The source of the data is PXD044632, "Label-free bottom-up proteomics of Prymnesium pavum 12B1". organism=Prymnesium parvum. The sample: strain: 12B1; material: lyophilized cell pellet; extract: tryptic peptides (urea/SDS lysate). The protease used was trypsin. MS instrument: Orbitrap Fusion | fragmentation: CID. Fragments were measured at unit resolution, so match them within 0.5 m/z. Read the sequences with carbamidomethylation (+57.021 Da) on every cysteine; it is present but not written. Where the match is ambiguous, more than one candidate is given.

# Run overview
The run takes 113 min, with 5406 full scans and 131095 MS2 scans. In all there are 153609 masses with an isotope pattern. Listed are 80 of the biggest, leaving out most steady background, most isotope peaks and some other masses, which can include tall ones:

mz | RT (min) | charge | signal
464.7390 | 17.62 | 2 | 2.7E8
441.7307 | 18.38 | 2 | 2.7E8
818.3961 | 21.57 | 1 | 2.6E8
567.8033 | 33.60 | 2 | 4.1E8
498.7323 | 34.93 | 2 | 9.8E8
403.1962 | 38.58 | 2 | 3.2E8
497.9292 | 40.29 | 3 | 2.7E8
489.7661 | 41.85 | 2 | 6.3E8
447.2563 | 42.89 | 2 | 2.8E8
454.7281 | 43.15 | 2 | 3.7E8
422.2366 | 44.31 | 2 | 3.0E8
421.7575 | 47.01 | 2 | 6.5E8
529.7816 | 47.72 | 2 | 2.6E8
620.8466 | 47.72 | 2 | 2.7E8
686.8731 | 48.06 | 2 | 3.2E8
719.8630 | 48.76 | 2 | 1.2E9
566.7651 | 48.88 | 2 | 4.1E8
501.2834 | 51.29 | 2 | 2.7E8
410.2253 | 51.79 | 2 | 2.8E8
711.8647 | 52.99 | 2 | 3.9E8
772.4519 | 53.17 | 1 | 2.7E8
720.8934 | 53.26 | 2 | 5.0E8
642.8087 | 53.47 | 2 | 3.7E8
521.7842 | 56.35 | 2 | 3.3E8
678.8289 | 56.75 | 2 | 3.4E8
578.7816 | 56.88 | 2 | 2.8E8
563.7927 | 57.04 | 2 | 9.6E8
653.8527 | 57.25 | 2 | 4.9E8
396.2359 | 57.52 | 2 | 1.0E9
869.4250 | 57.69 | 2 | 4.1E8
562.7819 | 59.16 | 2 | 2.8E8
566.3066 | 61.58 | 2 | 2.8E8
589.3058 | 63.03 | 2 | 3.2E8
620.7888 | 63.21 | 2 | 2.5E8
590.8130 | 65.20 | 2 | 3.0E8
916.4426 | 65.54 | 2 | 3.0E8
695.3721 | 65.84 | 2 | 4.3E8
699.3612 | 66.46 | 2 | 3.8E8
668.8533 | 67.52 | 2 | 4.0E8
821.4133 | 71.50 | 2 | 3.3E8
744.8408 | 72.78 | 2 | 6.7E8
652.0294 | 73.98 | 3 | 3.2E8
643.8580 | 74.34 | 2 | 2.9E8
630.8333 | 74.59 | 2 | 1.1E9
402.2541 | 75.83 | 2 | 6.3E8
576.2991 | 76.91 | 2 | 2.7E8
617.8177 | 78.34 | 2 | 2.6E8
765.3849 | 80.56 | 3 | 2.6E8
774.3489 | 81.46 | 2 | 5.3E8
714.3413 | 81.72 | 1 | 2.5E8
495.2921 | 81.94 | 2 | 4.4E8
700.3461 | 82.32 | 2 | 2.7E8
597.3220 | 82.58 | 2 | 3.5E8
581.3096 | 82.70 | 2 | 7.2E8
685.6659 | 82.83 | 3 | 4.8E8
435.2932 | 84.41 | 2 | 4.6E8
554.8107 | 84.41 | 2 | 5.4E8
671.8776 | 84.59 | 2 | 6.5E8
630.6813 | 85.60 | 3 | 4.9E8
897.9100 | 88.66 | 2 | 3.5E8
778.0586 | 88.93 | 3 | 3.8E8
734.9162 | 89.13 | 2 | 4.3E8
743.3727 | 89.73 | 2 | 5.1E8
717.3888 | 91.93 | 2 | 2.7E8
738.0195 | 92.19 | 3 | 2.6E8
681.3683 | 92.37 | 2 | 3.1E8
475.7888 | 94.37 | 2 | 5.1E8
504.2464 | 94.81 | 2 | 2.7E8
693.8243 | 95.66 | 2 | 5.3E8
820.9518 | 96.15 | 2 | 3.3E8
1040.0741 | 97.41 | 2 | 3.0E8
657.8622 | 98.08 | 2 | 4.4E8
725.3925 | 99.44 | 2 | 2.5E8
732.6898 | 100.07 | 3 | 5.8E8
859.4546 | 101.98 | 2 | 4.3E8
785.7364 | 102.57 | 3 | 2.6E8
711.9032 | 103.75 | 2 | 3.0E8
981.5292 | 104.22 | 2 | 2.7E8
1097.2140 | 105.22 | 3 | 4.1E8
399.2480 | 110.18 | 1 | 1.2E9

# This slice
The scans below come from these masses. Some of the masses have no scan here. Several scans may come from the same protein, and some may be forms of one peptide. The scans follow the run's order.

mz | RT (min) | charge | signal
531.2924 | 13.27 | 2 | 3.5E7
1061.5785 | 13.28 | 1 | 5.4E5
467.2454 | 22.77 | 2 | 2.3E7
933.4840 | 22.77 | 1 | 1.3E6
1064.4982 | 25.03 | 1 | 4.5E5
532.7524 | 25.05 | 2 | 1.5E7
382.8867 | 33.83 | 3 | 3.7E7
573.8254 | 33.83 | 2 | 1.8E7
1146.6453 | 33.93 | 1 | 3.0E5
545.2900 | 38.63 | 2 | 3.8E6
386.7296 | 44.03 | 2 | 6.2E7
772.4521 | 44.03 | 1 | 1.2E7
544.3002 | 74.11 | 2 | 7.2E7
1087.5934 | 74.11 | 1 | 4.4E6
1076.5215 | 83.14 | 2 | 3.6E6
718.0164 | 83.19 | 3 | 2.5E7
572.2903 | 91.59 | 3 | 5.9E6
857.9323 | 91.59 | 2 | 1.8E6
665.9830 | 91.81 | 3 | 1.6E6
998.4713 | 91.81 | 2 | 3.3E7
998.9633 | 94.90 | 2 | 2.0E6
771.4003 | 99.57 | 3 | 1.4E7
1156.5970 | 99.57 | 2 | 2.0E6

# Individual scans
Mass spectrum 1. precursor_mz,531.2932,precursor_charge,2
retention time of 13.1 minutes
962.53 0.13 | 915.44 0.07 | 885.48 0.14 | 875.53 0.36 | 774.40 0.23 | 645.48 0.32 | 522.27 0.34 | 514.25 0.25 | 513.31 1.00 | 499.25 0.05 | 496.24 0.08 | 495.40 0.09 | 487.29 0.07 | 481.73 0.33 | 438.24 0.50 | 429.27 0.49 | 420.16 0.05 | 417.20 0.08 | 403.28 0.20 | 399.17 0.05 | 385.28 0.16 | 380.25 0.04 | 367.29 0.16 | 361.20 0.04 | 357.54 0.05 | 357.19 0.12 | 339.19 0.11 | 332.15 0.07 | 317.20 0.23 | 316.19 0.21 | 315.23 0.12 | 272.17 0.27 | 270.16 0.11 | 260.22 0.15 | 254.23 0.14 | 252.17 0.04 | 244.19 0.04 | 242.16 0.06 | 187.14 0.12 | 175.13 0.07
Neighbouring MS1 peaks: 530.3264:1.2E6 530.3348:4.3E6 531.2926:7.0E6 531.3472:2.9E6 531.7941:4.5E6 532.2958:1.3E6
Ions assigned: b2 187.14 | a3 260.22 | b3-H2O 270.16 | y3-NH3 315.23 | y3 332.15 | y4-H2O 385.28 | b4-H2O 399.17 | y4 403.28 | b4 417.20 | y8-H2O^2+ 429.27 | y8^2+ 438.24 | y9^2+ 481.73 | precursor-H2O^2+ 522.27 | y6 645.48 | y7 774.40 | y8 875.53 | b9 915.44 | y9 962.53
Peptide matches:
#1 VSTEIEAGKK | very strong, 99%
Source protein: GS catalytic domain-containing protein (AB1Y20_014018, A0AB34II45)

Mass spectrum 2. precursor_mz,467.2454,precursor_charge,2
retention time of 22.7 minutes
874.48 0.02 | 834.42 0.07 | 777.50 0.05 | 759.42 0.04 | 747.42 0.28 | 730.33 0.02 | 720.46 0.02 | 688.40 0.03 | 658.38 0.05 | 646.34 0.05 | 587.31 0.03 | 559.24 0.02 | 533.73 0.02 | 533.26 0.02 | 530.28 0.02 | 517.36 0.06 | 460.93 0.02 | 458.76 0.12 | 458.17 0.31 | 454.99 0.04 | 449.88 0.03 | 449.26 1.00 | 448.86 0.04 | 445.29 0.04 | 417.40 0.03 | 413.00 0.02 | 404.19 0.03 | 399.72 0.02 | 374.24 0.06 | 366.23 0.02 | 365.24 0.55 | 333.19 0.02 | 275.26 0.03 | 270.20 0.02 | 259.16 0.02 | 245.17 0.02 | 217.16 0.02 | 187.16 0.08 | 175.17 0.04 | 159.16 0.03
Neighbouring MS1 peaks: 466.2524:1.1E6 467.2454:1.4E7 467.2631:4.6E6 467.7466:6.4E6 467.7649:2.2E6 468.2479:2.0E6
Relative to scan 1, the neutral mass is about 128.10 Da lighter. Recurring here: that scan's b2. Shifted by that mass, divided by the ion's charge: scan 1's y4 to 275.26 (y3 here), y6 to 517.36 (y5 here), y7 to 646.34 (y6 here), y8 to 747.42 (y7 here), y8^2+ to 374.24 (y7^2+ here).
Ions assigned: a2 159.16 | b2 187.16 | b3-H2O 270.20 | y3 275.26 | y7-H2O^2+ 365.24 | y7^2+ 374.24 | y4 404.19 | precursor-H2O^2+ 458.17 | y5 517.36 | b5 530.28 | y6 646.34 | y7 747.42 | a8 759.42 | y8 834.42
Peptide matches:
#1 VSTEIEAGK | very strong, 99%
Source protein: GS catalytic domain-containing protein (AB1Y20_014018, A0AB34II45)

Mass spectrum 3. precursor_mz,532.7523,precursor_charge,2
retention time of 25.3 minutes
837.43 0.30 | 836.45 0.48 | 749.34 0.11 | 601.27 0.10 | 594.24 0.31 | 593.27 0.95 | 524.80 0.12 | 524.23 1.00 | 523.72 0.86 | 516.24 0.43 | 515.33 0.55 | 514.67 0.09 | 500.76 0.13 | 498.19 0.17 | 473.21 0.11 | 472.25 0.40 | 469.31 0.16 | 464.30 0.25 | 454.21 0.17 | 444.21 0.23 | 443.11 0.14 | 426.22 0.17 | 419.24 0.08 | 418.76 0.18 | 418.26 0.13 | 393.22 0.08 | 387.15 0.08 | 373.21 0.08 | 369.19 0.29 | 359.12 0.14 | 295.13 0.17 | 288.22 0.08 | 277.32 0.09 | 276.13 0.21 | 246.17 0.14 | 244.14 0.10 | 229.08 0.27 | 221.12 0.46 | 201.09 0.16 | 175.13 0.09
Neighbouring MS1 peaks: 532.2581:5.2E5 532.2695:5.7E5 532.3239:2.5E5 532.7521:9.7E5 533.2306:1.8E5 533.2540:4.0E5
Ions assigned: y1 175.13 | a2 201.09 | b2 229.08 | y2 246.17 | a3 or y5-H2O^2+ 288.22 | b4 373.21 | y3 393.22 | y8^2+ 418.76 | a5 444.21 | b5-H2O 454.21 | y4 464.30 | b5 472.25 | b5 isotope 473.21 | precursor-H2O^2+ 524.23 | y5 593.27 | y5 isotope 594.24 | b6 601.27 | y7 749.34 | y8 836.45 | y8 isotope 837.43
Peptide matches:
#1 IDSGVEAM[+15.9949]AR | very strong, 99%
Source protein: GS catalytic domain-containing protein (AB1Y20_014018, A0AB34II45)

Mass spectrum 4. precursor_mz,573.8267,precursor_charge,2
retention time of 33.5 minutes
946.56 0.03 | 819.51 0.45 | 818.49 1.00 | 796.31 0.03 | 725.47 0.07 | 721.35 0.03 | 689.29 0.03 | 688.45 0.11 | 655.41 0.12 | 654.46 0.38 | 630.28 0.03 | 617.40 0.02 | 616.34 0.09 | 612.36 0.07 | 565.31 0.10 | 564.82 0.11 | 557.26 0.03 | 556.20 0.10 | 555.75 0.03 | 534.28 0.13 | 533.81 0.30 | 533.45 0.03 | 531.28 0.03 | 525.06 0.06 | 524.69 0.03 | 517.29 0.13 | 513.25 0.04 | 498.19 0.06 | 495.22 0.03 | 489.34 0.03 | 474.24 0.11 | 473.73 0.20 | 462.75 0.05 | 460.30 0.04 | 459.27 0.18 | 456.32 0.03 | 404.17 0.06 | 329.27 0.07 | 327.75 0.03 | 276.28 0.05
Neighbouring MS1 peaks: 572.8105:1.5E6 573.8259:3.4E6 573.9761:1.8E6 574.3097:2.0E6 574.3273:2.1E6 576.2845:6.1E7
Ions assigned: b3 329.27 | y4 459.27 | y4 isotope 460.30 | y8^2+ 473.73 | precursor-H2O^2+ 564.82 | b6 688.45 | b6 isotope 689.29 | y6 721.35 | y7 818.49 | y7 isotope 819.51 | y8 946.56
Peptide matches:
#1 SLKPYVPNTK | strong, 90%
Source protein: GS catalytic domain-containing protein (AB1Y20_014018, A0AB34II45)

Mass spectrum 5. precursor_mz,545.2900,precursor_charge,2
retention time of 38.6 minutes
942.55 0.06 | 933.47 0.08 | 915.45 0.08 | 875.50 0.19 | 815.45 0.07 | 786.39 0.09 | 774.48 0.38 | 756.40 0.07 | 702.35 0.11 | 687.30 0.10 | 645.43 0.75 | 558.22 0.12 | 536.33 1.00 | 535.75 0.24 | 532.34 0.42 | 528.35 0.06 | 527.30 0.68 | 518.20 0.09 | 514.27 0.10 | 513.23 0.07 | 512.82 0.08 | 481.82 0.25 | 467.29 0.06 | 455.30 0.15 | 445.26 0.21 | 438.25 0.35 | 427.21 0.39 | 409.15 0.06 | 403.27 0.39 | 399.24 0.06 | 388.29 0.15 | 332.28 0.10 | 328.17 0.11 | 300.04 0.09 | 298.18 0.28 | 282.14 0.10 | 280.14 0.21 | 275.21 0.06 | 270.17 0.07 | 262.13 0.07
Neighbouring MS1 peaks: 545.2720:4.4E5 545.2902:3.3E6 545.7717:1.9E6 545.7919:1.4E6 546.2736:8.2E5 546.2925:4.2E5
Relative to scan 1, the neutral mass is about 27.99 Da heavier. Shared peaks include scan 1's y3, y4, y6, y7, y8, y8^2+ and y9^2+. Moved by the same mass: scan 1's b4 to 445.26.
Ions assigned: y2 275.21 | b3-H2O 298.18 | y3 332.28 | y4 403.27 | b4-H2O 427.21 | y8^2+ 438.25 | b4 445.26 | y9^2+ 481.82 | y5-H2O 514.27 | y5 532.34 | precursor-H2O^2+ 536.33 | b5 558.22 | y6 645.43 | b6 687.30 | y7-H2O 756.40 | y7 774.48 | b8 815.45 | y8 875.50 | a9 915.45
Peptide matches:
#1 [+27.9949]-VSTEIEAGKK | strong, 90%
Source protein: GS catalytic domain-containing protein (AB1Y20_014018, A0AB34II45)

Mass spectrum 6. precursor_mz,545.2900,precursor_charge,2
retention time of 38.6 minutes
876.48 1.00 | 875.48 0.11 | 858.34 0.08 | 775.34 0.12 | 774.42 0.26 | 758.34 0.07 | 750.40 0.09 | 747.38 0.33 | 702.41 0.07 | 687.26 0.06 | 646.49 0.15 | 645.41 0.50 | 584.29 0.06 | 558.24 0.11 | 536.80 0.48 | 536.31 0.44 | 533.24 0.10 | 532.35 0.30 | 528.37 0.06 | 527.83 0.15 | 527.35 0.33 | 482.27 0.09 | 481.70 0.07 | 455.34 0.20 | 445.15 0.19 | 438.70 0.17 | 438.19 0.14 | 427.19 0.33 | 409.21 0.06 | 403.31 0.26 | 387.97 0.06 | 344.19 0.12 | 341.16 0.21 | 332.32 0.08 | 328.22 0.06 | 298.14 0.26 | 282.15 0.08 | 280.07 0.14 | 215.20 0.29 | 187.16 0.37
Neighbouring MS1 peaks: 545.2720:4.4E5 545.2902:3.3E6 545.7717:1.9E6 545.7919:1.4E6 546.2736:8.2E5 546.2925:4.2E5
The same precursor as scan 5 and at about the same time. The peaks in common include scan 5's y3, y4, y5, y6, y7, y8, y8^2+ and y9^2+.
Ions assigned: a2 187.16 | b2 215.20 | b3-H2O 298.14 | y3 332.32 | y7^2+ 387.97 | y4 403.31 | b4-H2O 427.19 | y8^2+ 438.19 | b4 445.15 | y9^2+ 481.70 | y5 532.35 | y5 isotope 533.24 | precursor-H2O^2+ 536.31 | b5 558.24 | y6 645.41 | y6 isotope 646.49 | b6 687.26 | b7 758.34 | y7 774.42 | y7 isotope 775.34 | y8-NH3 858.34 | y8 875.48
Peptide matches:
#1 [+27.9949]-VSTEIEAGKK | strong, 85%
#2 other | very weak, 15%
Source protein: GS catalytic domain-containing protein (AB1Y20_014018, A0AB34II45)

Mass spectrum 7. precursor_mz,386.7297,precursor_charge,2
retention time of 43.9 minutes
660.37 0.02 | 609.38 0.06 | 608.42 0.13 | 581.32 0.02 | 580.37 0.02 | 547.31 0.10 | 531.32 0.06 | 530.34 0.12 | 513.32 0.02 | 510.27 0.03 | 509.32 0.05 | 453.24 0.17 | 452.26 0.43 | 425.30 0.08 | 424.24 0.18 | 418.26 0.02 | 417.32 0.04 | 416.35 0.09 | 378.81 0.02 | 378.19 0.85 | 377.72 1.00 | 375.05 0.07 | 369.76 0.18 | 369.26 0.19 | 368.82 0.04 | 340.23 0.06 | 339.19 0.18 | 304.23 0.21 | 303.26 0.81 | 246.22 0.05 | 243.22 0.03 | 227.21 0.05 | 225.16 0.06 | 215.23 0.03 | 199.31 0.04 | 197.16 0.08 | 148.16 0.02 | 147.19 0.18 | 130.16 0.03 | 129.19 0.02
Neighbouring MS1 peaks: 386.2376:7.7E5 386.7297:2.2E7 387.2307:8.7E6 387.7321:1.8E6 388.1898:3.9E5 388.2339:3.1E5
Ions assigned: y1-H2O 129.19 | y1-NH3 130.16 | y1 147.19 | a2 215.23 | b2-H2O 225.16 | b2 243.22 | y2 246.22 | y3 303.26 | b3-H2O 339.19 | precursor-H2O^2+ 377.72 | y4 416.35 | b4-H2O 452.26 | b5-H2O 509.32 | y5-NH3 513.32 | y5 530.34 | b6-H2O 608.42
Peptide matches:
#1 EINLGVK | very strong, 99%
Source protein: GS catalytic domain-containing protein (AB1Y20_014018, A0AB34II45)

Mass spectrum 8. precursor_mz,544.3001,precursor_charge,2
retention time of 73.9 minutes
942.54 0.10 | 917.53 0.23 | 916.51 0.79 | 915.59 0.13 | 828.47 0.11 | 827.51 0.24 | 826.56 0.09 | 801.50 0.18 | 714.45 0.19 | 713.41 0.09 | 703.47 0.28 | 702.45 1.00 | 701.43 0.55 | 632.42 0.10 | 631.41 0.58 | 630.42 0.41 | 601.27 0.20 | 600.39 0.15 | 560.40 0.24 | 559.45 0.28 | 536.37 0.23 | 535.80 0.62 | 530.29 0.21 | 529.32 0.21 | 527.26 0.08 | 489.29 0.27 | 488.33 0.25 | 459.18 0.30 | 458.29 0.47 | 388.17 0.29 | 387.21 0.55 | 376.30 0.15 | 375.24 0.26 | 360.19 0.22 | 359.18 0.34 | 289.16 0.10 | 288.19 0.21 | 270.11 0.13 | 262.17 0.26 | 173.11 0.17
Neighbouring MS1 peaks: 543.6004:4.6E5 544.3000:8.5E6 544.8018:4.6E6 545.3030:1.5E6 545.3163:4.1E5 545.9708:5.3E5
Ions assigned: b2 173.11 | y2 262.17 | b3-H2O 270.11 | b3 288.19 | a4 359.18 | y3 375.24 | b4 387.21 | b5 458.29 | y4 488.33 | b6 529.32 | y5 559.45 | b7 600.39 | y6 630.42 | y7 701.43 | b8 713.41 | b9 826.56 | y9 915.59
Peptide matches:
#1 ATDVAAALLDK | very strong, 99%
Source protein: GS catalytic domain-containing protein (AB1Y20_014018, A0AB34II45)

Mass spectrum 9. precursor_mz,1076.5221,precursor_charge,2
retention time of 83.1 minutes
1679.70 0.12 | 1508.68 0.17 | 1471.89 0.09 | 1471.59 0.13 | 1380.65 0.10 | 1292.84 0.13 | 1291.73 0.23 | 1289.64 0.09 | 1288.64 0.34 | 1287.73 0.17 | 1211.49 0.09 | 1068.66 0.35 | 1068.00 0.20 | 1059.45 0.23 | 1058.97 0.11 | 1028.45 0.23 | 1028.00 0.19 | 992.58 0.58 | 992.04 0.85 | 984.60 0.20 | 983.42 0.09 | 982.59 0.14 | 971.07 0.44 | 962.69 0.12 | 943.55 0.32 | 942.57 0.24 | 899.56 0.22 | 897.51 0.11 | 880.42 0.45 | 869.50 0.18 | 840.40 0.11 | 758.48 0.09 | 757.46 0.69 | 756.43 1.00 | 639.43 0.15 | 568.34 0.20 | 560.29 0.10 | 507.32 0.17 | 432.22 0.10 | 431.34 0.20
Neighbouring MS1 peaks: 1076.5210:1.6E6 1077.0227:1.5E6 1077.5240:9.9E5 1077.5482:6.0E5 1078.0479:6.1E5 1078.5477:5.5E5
Ions assigned: y4 431.34 | y5 560.29 | y7 756.43 | y8 942.57 | y11 1287.73
Peptide matches:
#1 VIFNGNGYSEEWPVEAGKR | strong, 90%
Source protein: GS catalytic domain-containing protein (AB1Y20_014018, A0AB34II45)

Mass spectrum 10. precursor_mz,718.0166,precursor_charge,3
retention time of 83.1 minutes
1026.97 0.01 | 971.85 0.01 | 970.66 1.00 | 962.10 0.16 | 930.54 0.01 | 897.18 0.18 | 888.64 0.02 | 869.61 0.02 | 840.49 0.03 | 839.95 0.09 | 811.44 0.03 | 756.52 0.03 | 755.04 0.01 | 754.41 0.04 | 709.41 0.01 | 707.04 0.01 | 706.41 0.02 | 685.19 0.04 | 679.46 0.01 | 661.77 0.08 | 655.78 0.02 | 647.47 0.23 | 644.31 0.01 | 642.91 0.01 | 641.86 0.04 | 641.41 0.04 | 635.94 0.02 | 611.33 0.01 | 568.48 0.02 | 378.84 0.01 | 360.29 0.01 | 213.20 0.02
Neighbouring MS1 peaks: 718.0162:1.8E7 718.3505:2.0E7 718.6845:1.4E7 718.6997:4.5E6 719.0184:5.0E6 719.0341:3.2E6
Ions assigned: b2 213.20 | y6-H2O 641.41 | y17^3+ 647.47 | y13^2+ 754.41 | y7 756.52 | y14^2+ 811.44 | y15^2+ 839.95 | y16^2+ or b16^2+ 897.18 | y17^2+ 970.66
Peptide matches:
#1 VIFNGNGYSEEWPVEAGKR | strong, 90%
Source protein: GS catalytic domain-containing protein (AB1Y20_014018, A0AB34II45)

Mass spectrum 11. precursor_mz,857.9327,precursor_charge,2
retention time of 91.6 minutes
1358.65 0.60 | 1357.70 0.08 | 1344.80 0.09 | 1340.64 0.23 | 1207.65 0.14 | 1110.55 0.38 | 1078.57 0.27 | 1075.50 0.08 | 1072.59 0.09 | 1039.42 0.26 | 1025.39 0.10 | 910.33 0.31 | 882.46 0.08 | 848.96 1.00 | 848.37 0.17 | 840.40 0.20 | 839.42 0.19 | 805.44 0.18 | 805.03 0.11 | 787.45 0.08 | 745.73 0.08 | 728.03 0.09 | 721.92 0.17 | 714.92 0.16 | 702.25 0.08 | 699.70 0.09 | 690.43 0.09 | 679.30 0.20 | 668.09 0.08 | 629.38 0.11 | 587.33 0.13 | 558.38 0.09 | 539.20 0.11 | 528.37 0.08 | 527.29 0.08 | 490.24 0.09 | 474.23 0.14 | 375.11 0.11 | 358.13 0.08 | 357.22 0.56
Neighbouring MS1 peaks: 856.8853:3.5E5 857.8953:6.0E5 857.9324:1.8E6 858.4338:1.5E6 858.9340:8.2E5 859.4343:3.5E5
Ions assigned: y3 357.22 | y3 isotope 358.13 | b4-H2O 490.24 | y5 527.29 | y12-H2O^2+ 728.03 | precursor-H2O^2+ 848.96 | b8 1075.50 | y9 1078.57 | y10 1207.65 | b11-H2O 1340.64 | y11 1344.80 | b11 1358.65
Peptide matches:
#1 EIQHECFMLGIPLK | very strong, 98%
Source protein: GS catalytic domain-containing protein (AB1Y20_014018, A0AB34II45)

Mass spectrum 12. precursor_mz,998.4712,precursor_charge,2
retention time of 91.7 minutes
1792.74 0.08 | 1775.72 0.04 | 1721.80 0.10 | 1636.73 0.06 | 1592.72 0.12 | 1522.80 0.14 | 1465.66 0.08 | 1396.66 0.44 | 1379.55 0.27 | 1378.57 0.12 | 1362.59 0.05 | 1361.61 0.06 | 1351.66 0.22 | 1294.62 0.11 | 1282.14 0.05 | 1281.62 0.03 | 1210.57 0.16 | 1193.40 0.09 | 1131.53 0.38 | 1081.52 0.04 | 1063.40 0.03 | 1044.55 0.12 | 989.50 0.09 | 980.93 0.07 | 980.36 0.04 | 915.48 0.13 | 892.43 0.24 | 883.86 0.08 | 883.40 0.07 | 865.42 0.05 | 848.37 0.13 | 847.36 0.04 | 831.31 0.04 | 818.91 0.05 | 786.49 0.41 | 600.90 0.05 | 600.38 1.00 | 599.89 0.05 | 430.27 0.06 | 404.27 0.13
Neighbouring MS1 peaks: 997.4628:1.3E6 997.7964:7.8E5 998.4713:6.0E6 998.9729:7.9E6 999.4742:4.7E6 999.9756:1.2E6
Compared with scan 9, this peptide measures about 156.10 Da lighter. Moved by the same mass: that scan's y5 to 404.27 (y4 here), y7 to 600.38 (y6 here), y8 to 786.49 (y7 here), y11 to 1131.53 (y10 here).
Ions assigned: y4 404.27 | y6 600.38 | y7 786.49 | y15^2+ 818.91 | b8-H2O 847.36 | b8-NH3 848.37 | b8 865.42 | y16-H2O^2+ 883.40 | y16^2+ 892.43 | y8 915.48 | precursor-H2O^2+ 989.50 | y9 1044.55 | b10-H2O 1063.40 | b10 1081.52 | y10 1131.53 | b11-NH3 1193.40 | b11 1210.57 | y11 1294.62 | y12 1351.66 | b12-H2O 1378.57 | b12-NH3 1379.55 | b12 1396.66 | y13 1465.66 | y14 1522.80 | b14 1592.72 | y15 1636.73 | b15 1721.80 | b16-NH3 1775.72 | b16 1792.74
Peptide matches:
#1 VIFNGNGYSEEWPVEAGK | very strong, 99%
Source protein: GS catalytic domain-containing protein (AB1Y20_014018, A0AB34II45)

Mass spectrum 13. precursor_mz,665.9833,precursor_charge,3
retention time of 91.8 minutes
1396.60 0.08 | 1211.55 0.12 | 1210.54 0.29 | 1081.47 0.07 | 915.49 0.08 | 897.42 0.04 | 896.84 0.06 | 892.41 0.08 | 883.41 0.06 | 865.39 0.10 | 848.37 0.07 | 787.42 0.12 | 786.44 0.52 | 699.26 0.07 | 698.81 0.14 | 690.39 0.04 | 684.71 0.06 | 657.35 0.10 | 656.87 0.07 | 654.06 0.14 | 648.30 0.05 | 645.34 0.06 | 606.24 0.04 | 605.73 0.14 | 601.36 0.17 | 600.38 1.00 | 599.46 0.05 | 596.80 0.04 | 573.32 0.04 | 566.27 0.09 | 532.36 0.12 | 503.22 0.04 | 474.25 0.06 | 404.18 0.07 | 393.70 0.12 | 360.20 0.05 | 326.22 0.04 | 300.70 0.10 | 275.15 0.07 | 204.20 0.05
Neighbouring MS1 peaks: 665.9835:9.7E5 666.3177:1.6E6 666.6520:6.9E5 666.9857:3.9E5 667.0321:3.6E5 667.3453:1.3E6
The same neutral mass as scan 12, at another charge and at about the same time. The peaks in common include scan 12's b10, b11, b12, y4, y6, y7, y8 and y16^2+.
Ions assigned: y2 204.20 | y3 275.15 | y6^2+ 300.70 | b3 360.20 | y7^2+ 393.70 | y4 404.18 | b4 474.25 | y5 503.22 | b10-H2O^2+ 532.36 | y10^2+ 566.27 | b11-H2O^2+ 596.80 | y6 600.38 | y6 isotope 601.36 | b11^2+ 605.73 | b6 645.34 | y11^2+ 648.30 | b12^2+ 698.81 | y7 786.44 | y7 isotope 787.42 | b8-NH3 848.37 | b8 865.39 | y16-H2O^2+ 883.41 | y16^2+ 892.41 | b16^2+ 896.84 | y8 915.49 | b10 1081.47 | b11 1210.54 | b11 isotope 1211.55 | b12 1396.60
Peptide matches:
#1 VIFNGNGYSEEWPVEAGK | very strong, 99%
Source protein: GS catalytic domain-containing protein (AB1Y20_014018, A0AB34II45)

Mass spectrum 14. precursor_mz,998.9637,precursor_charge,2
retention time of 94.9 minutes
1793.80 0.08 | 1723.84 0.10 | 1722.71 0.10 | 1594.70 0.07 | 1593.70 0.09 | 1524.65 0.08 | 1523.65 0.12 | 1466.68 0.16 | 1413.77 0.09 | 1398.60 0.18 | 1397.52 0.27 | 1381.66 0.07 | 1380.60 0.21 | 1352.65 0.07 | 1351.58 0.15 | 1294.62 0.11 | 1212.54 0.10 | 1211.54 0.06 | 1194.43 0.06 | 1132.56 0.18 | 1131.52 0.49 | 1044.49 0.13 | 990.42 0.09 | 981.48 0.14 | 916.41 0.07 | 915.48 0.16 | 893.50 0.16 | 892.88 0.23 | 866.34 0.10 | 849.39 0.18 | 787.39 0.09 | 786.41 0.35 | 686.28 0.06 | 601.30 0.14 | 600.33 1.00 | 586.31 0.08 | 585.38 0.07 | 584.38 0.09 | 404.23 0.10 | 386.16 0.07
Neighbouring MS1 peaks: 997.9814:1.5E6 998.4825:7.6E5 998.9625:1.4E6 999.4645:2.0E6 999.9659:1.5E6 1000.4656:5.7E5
Against scan 13, this peptide measures about 0.98 Da heavier. The peaks in common include that scan's y4, y6, y7, y8 and y16^2+.
Ions assigned: y4-H2O 386.16 | y4 404.23 | y6 600.33 | y6 isotope 601.30 | b7-NH3 686.28 | y7 786.41 | y7 isotope 787.39 | b8-NH3 849.39 | b8 866.34 | y16^2+ 892.88 | y8 915.48 | y8 isotope 916.41 | y9 1044.49 | y10 1131.52 | y10 isotope 1132.56 | b11-NH3 1194.43 | b11 1211.54 | y11 1294.62 | y12 1351.58 | y12 isotope 1352.65 | b12-NH3 1380.60 | b12-NH3 isotope 1381.66 | b12 1397.52 | b12 isotope 1398.60 | y13 1466.68 | y14 1523.65 | y14 isotope 1524.65 | b14 1593.70 | b14 isotope 1594.70 | b15 1722.71 | b15 isotope 1723.84 | b16 1793.80
Peptide matches:
#1 VIFNGN[+0.9840]GYSEEWPVEAGK | strong, 90%
Source protein: GS catalytic domain-containing protein (AB1Y20_014018, A0AB34II45)

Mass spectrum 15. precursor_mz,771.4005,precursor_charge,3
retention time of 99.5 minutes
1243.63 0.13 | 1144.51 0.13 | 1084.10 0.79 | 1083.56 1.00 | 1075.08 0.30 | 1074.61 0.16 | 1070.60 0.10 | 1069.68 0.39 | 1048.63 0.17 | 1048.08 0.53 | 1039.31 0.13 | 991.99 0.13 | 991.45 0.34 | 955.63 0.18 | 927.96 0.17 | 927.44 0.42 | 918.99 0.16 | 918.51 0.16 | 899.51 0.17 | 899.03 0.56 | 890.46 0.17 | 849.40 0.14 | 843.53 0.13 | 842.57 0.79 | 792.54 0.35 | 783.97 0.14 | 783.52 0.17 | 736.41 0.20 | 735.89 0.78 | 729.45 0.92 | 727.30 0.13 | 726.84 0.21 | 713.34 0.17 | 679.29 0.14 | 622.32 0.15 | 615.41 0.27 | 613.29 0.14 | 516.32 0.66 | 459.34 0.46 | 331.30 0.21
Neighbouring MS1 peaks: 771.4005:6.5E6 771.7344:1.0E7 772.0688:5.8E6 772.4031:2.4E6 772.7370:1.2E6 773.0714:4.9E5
Ions assigned: y3 331.30 | y4 459.34 | y5 516.32 | b12-H2O^2+ or y12^2+ 613.29 | y6 615.41 | b12^2+ 622.32 | b13^2+ 679.29 | b6 713.34 | b14-H2O^2+ 726.84 | y7 729.45 | b14^2+ 735.89 | b15-H2O^2+ 783.52 | b15^2+ 792.54 | y8 842.57 | y8 isotope 843.53 | b16^2+ 849.40 | b17^2+ 899.03 | b18-H2O^2+ 918.51 | b18^2+ 927.44 | y9 955.63 | b19^2+ 991.45 | b20^2+ 1048.08 | y10 1069.68 | y10 isotope 1070.60 | b21-H2O^2+ 1074.61 | b21^2+ 1083.56 | b11 1144.51 | b12 1243.63
Peptide matches:
#1 HNNFSLGTDTGVNLLNVGQIAK | very strong, 99%
Source protein: GS catalytic domain-containing protein (AB1Y20_014018, A0AB34II45)

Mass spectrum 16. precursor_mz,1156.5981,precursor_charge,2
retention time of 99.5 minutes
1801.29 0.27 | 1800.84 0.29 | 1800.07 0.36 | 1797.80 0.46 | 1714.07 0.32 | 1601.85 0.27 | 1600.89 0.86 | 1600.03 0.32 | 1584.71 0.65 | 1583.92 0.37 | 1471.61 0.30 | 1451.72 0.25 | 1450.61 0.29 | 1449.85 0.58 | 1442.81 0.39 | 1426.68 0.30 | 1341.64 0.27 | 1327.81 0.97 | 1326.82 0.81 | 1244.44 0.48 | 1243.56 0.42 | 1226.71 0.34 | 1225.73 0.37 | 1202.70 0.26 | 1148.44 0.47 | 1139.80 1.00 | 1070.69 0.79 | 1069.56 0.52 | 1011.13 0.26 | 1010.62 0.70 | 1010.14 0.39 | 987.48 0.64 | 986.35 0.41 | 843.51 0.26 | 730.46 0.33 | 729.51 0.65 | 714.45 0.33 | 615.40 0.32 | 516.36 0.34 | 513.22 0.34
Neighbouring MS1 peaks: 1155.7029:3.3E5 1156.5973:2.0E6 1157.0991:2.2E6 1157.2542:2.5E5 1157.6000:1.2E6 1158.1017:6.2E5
Same neutral mass as scan 15, in a different charge state and at about the same time. Shared peaks include that scan's b12, y5, y6, y7 and y10.
Ions assigned: b4 513.22 | y5 516.36 | y6 615.40 | y7 729.51 | y7 isotope 730.46 | a8 843.51 | b9 986.35 | y10 1069.56 | precursor-NH3^2+ 1148.44 | y12 1225.73 | y12 isotope 1226.71 | b12 1243.56 | y13 1326.82 | b15 1583.92 | y16 1600.03 | y18 1800.07
Peptide matches:
#1 HNNFSLGTDTGVNLLNVGQIAK | strong, 90%
Source protein: GS catalytic domain-containing protein (AB1Y20_014018, A0AB34II45)

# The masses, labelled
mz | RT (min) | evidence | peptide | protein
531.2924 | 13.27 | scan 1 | VSTEIEAGKK | GS catalytic domain-containing protein (A0AB34II45)
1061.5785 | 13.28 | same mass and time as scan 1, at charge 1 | VSTEIEAGKK | GS catalytic domain-containing protein (A0AB34II45)
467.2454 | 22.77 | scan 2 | VSTEIEAGK | GS catalytic domain-containing protein (A0AB34II45)
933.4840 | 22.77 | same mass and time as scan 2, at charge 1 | VSTEIEAGK | GS catalytic domain-containing protein (A0AB34II45)
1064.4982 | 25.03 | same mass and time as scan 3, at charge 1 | IDSGVEAM[+15.9949]AR | GS catalytic domain-containing protein (A0AB34II45)
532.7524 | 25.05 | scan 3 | IDSGVEAM[+15.9949]AR | GS catalytic domain-containing protein (A0AB34II45)
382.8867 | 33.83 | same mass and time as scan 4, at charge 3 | SLKPYVPNTK | GS catalytic domain-containing protein (A0AB34II45)
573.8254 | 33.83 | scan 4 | SLKPYVPNTK | GS catalytic domain-containing protein (A0AB34II45)
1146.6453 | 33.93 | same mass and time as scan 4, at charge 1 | SLKPYVPNTK | GS catalytic domain-containing protein (A0AB34II45)
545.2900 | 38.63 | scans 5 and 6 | [+27.9949]-VSTEIEAGKK | GS catalytic domain-containing protein (A0AB34II45)
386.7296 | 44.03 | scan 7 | EINLGVK | GS catalytic domain-containing protein (A0AB34II45)
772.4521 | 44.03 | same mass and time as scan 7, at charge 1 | EINLGVK | GS catalytic domain-containing protein (A0AB34II45)
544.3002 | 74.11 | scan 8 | ATDVAAALLDK | GS catalytic domain-containing protein (A0AB34II45)
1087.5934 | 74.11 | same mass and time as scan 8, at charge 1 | ATDVAAALLDK | GS catalytic domain-containing protein (A0AB34II45)
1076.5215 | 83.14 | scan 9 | VIFNGNGYSEEWPVEAGKR | GS catalytic domain-containing protein (A0AB34II45)
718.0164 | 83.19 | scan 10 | VIFNGNGYSEEWPVEAGKR | GS catalytic domain-containing protein (A0AB34II45)
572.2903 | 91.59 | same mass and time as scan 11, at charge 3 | EIQHECFMLGIPLK | GS catalytic domain-containing protein (A0AB34II45)
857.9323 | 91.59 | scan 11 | EIQHECFMLGIPLK | GS catalytic domain-containing protein (A0AB34II45)
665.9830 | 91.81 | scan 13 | VIFNGNGYSEEWPVEAGK | GS catalytic domain-containing protein (A0AB34II45)
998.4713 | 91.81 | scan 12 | VIFNGNGYSEEWPVEAGK | GS catalytic domain-containing protein (A0AB34II45)
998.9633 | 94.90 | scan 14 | VIFNGN[+0.9840]GYSEEWPVEAGK | GS catalytic domain-containing protein (A0AB34II45)
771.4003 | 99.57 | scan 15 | HNNFSLGTDTGVNLLNVGQIAK | GS catalytic domain-containing protein (A0AB34II45)
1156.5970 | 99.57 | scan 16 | HNNFSLGTDTGVNLLNVGQIAK | GS catalytic domain-containing protein (A0AB34II45)

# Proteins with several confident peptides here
- Scans 1, 2, 3, 4, 5, 6, 7, 8, 9, 10, 11, 12, 13, 14, 15 and 16: 10 peptides of GS catalytic domain-containing protein (AB1Y20_014018, A0AB34II45). These scans cover residues 276-289, 350-371, 440-456, 510-530, 534-552 and 557-566 of its 707 residues.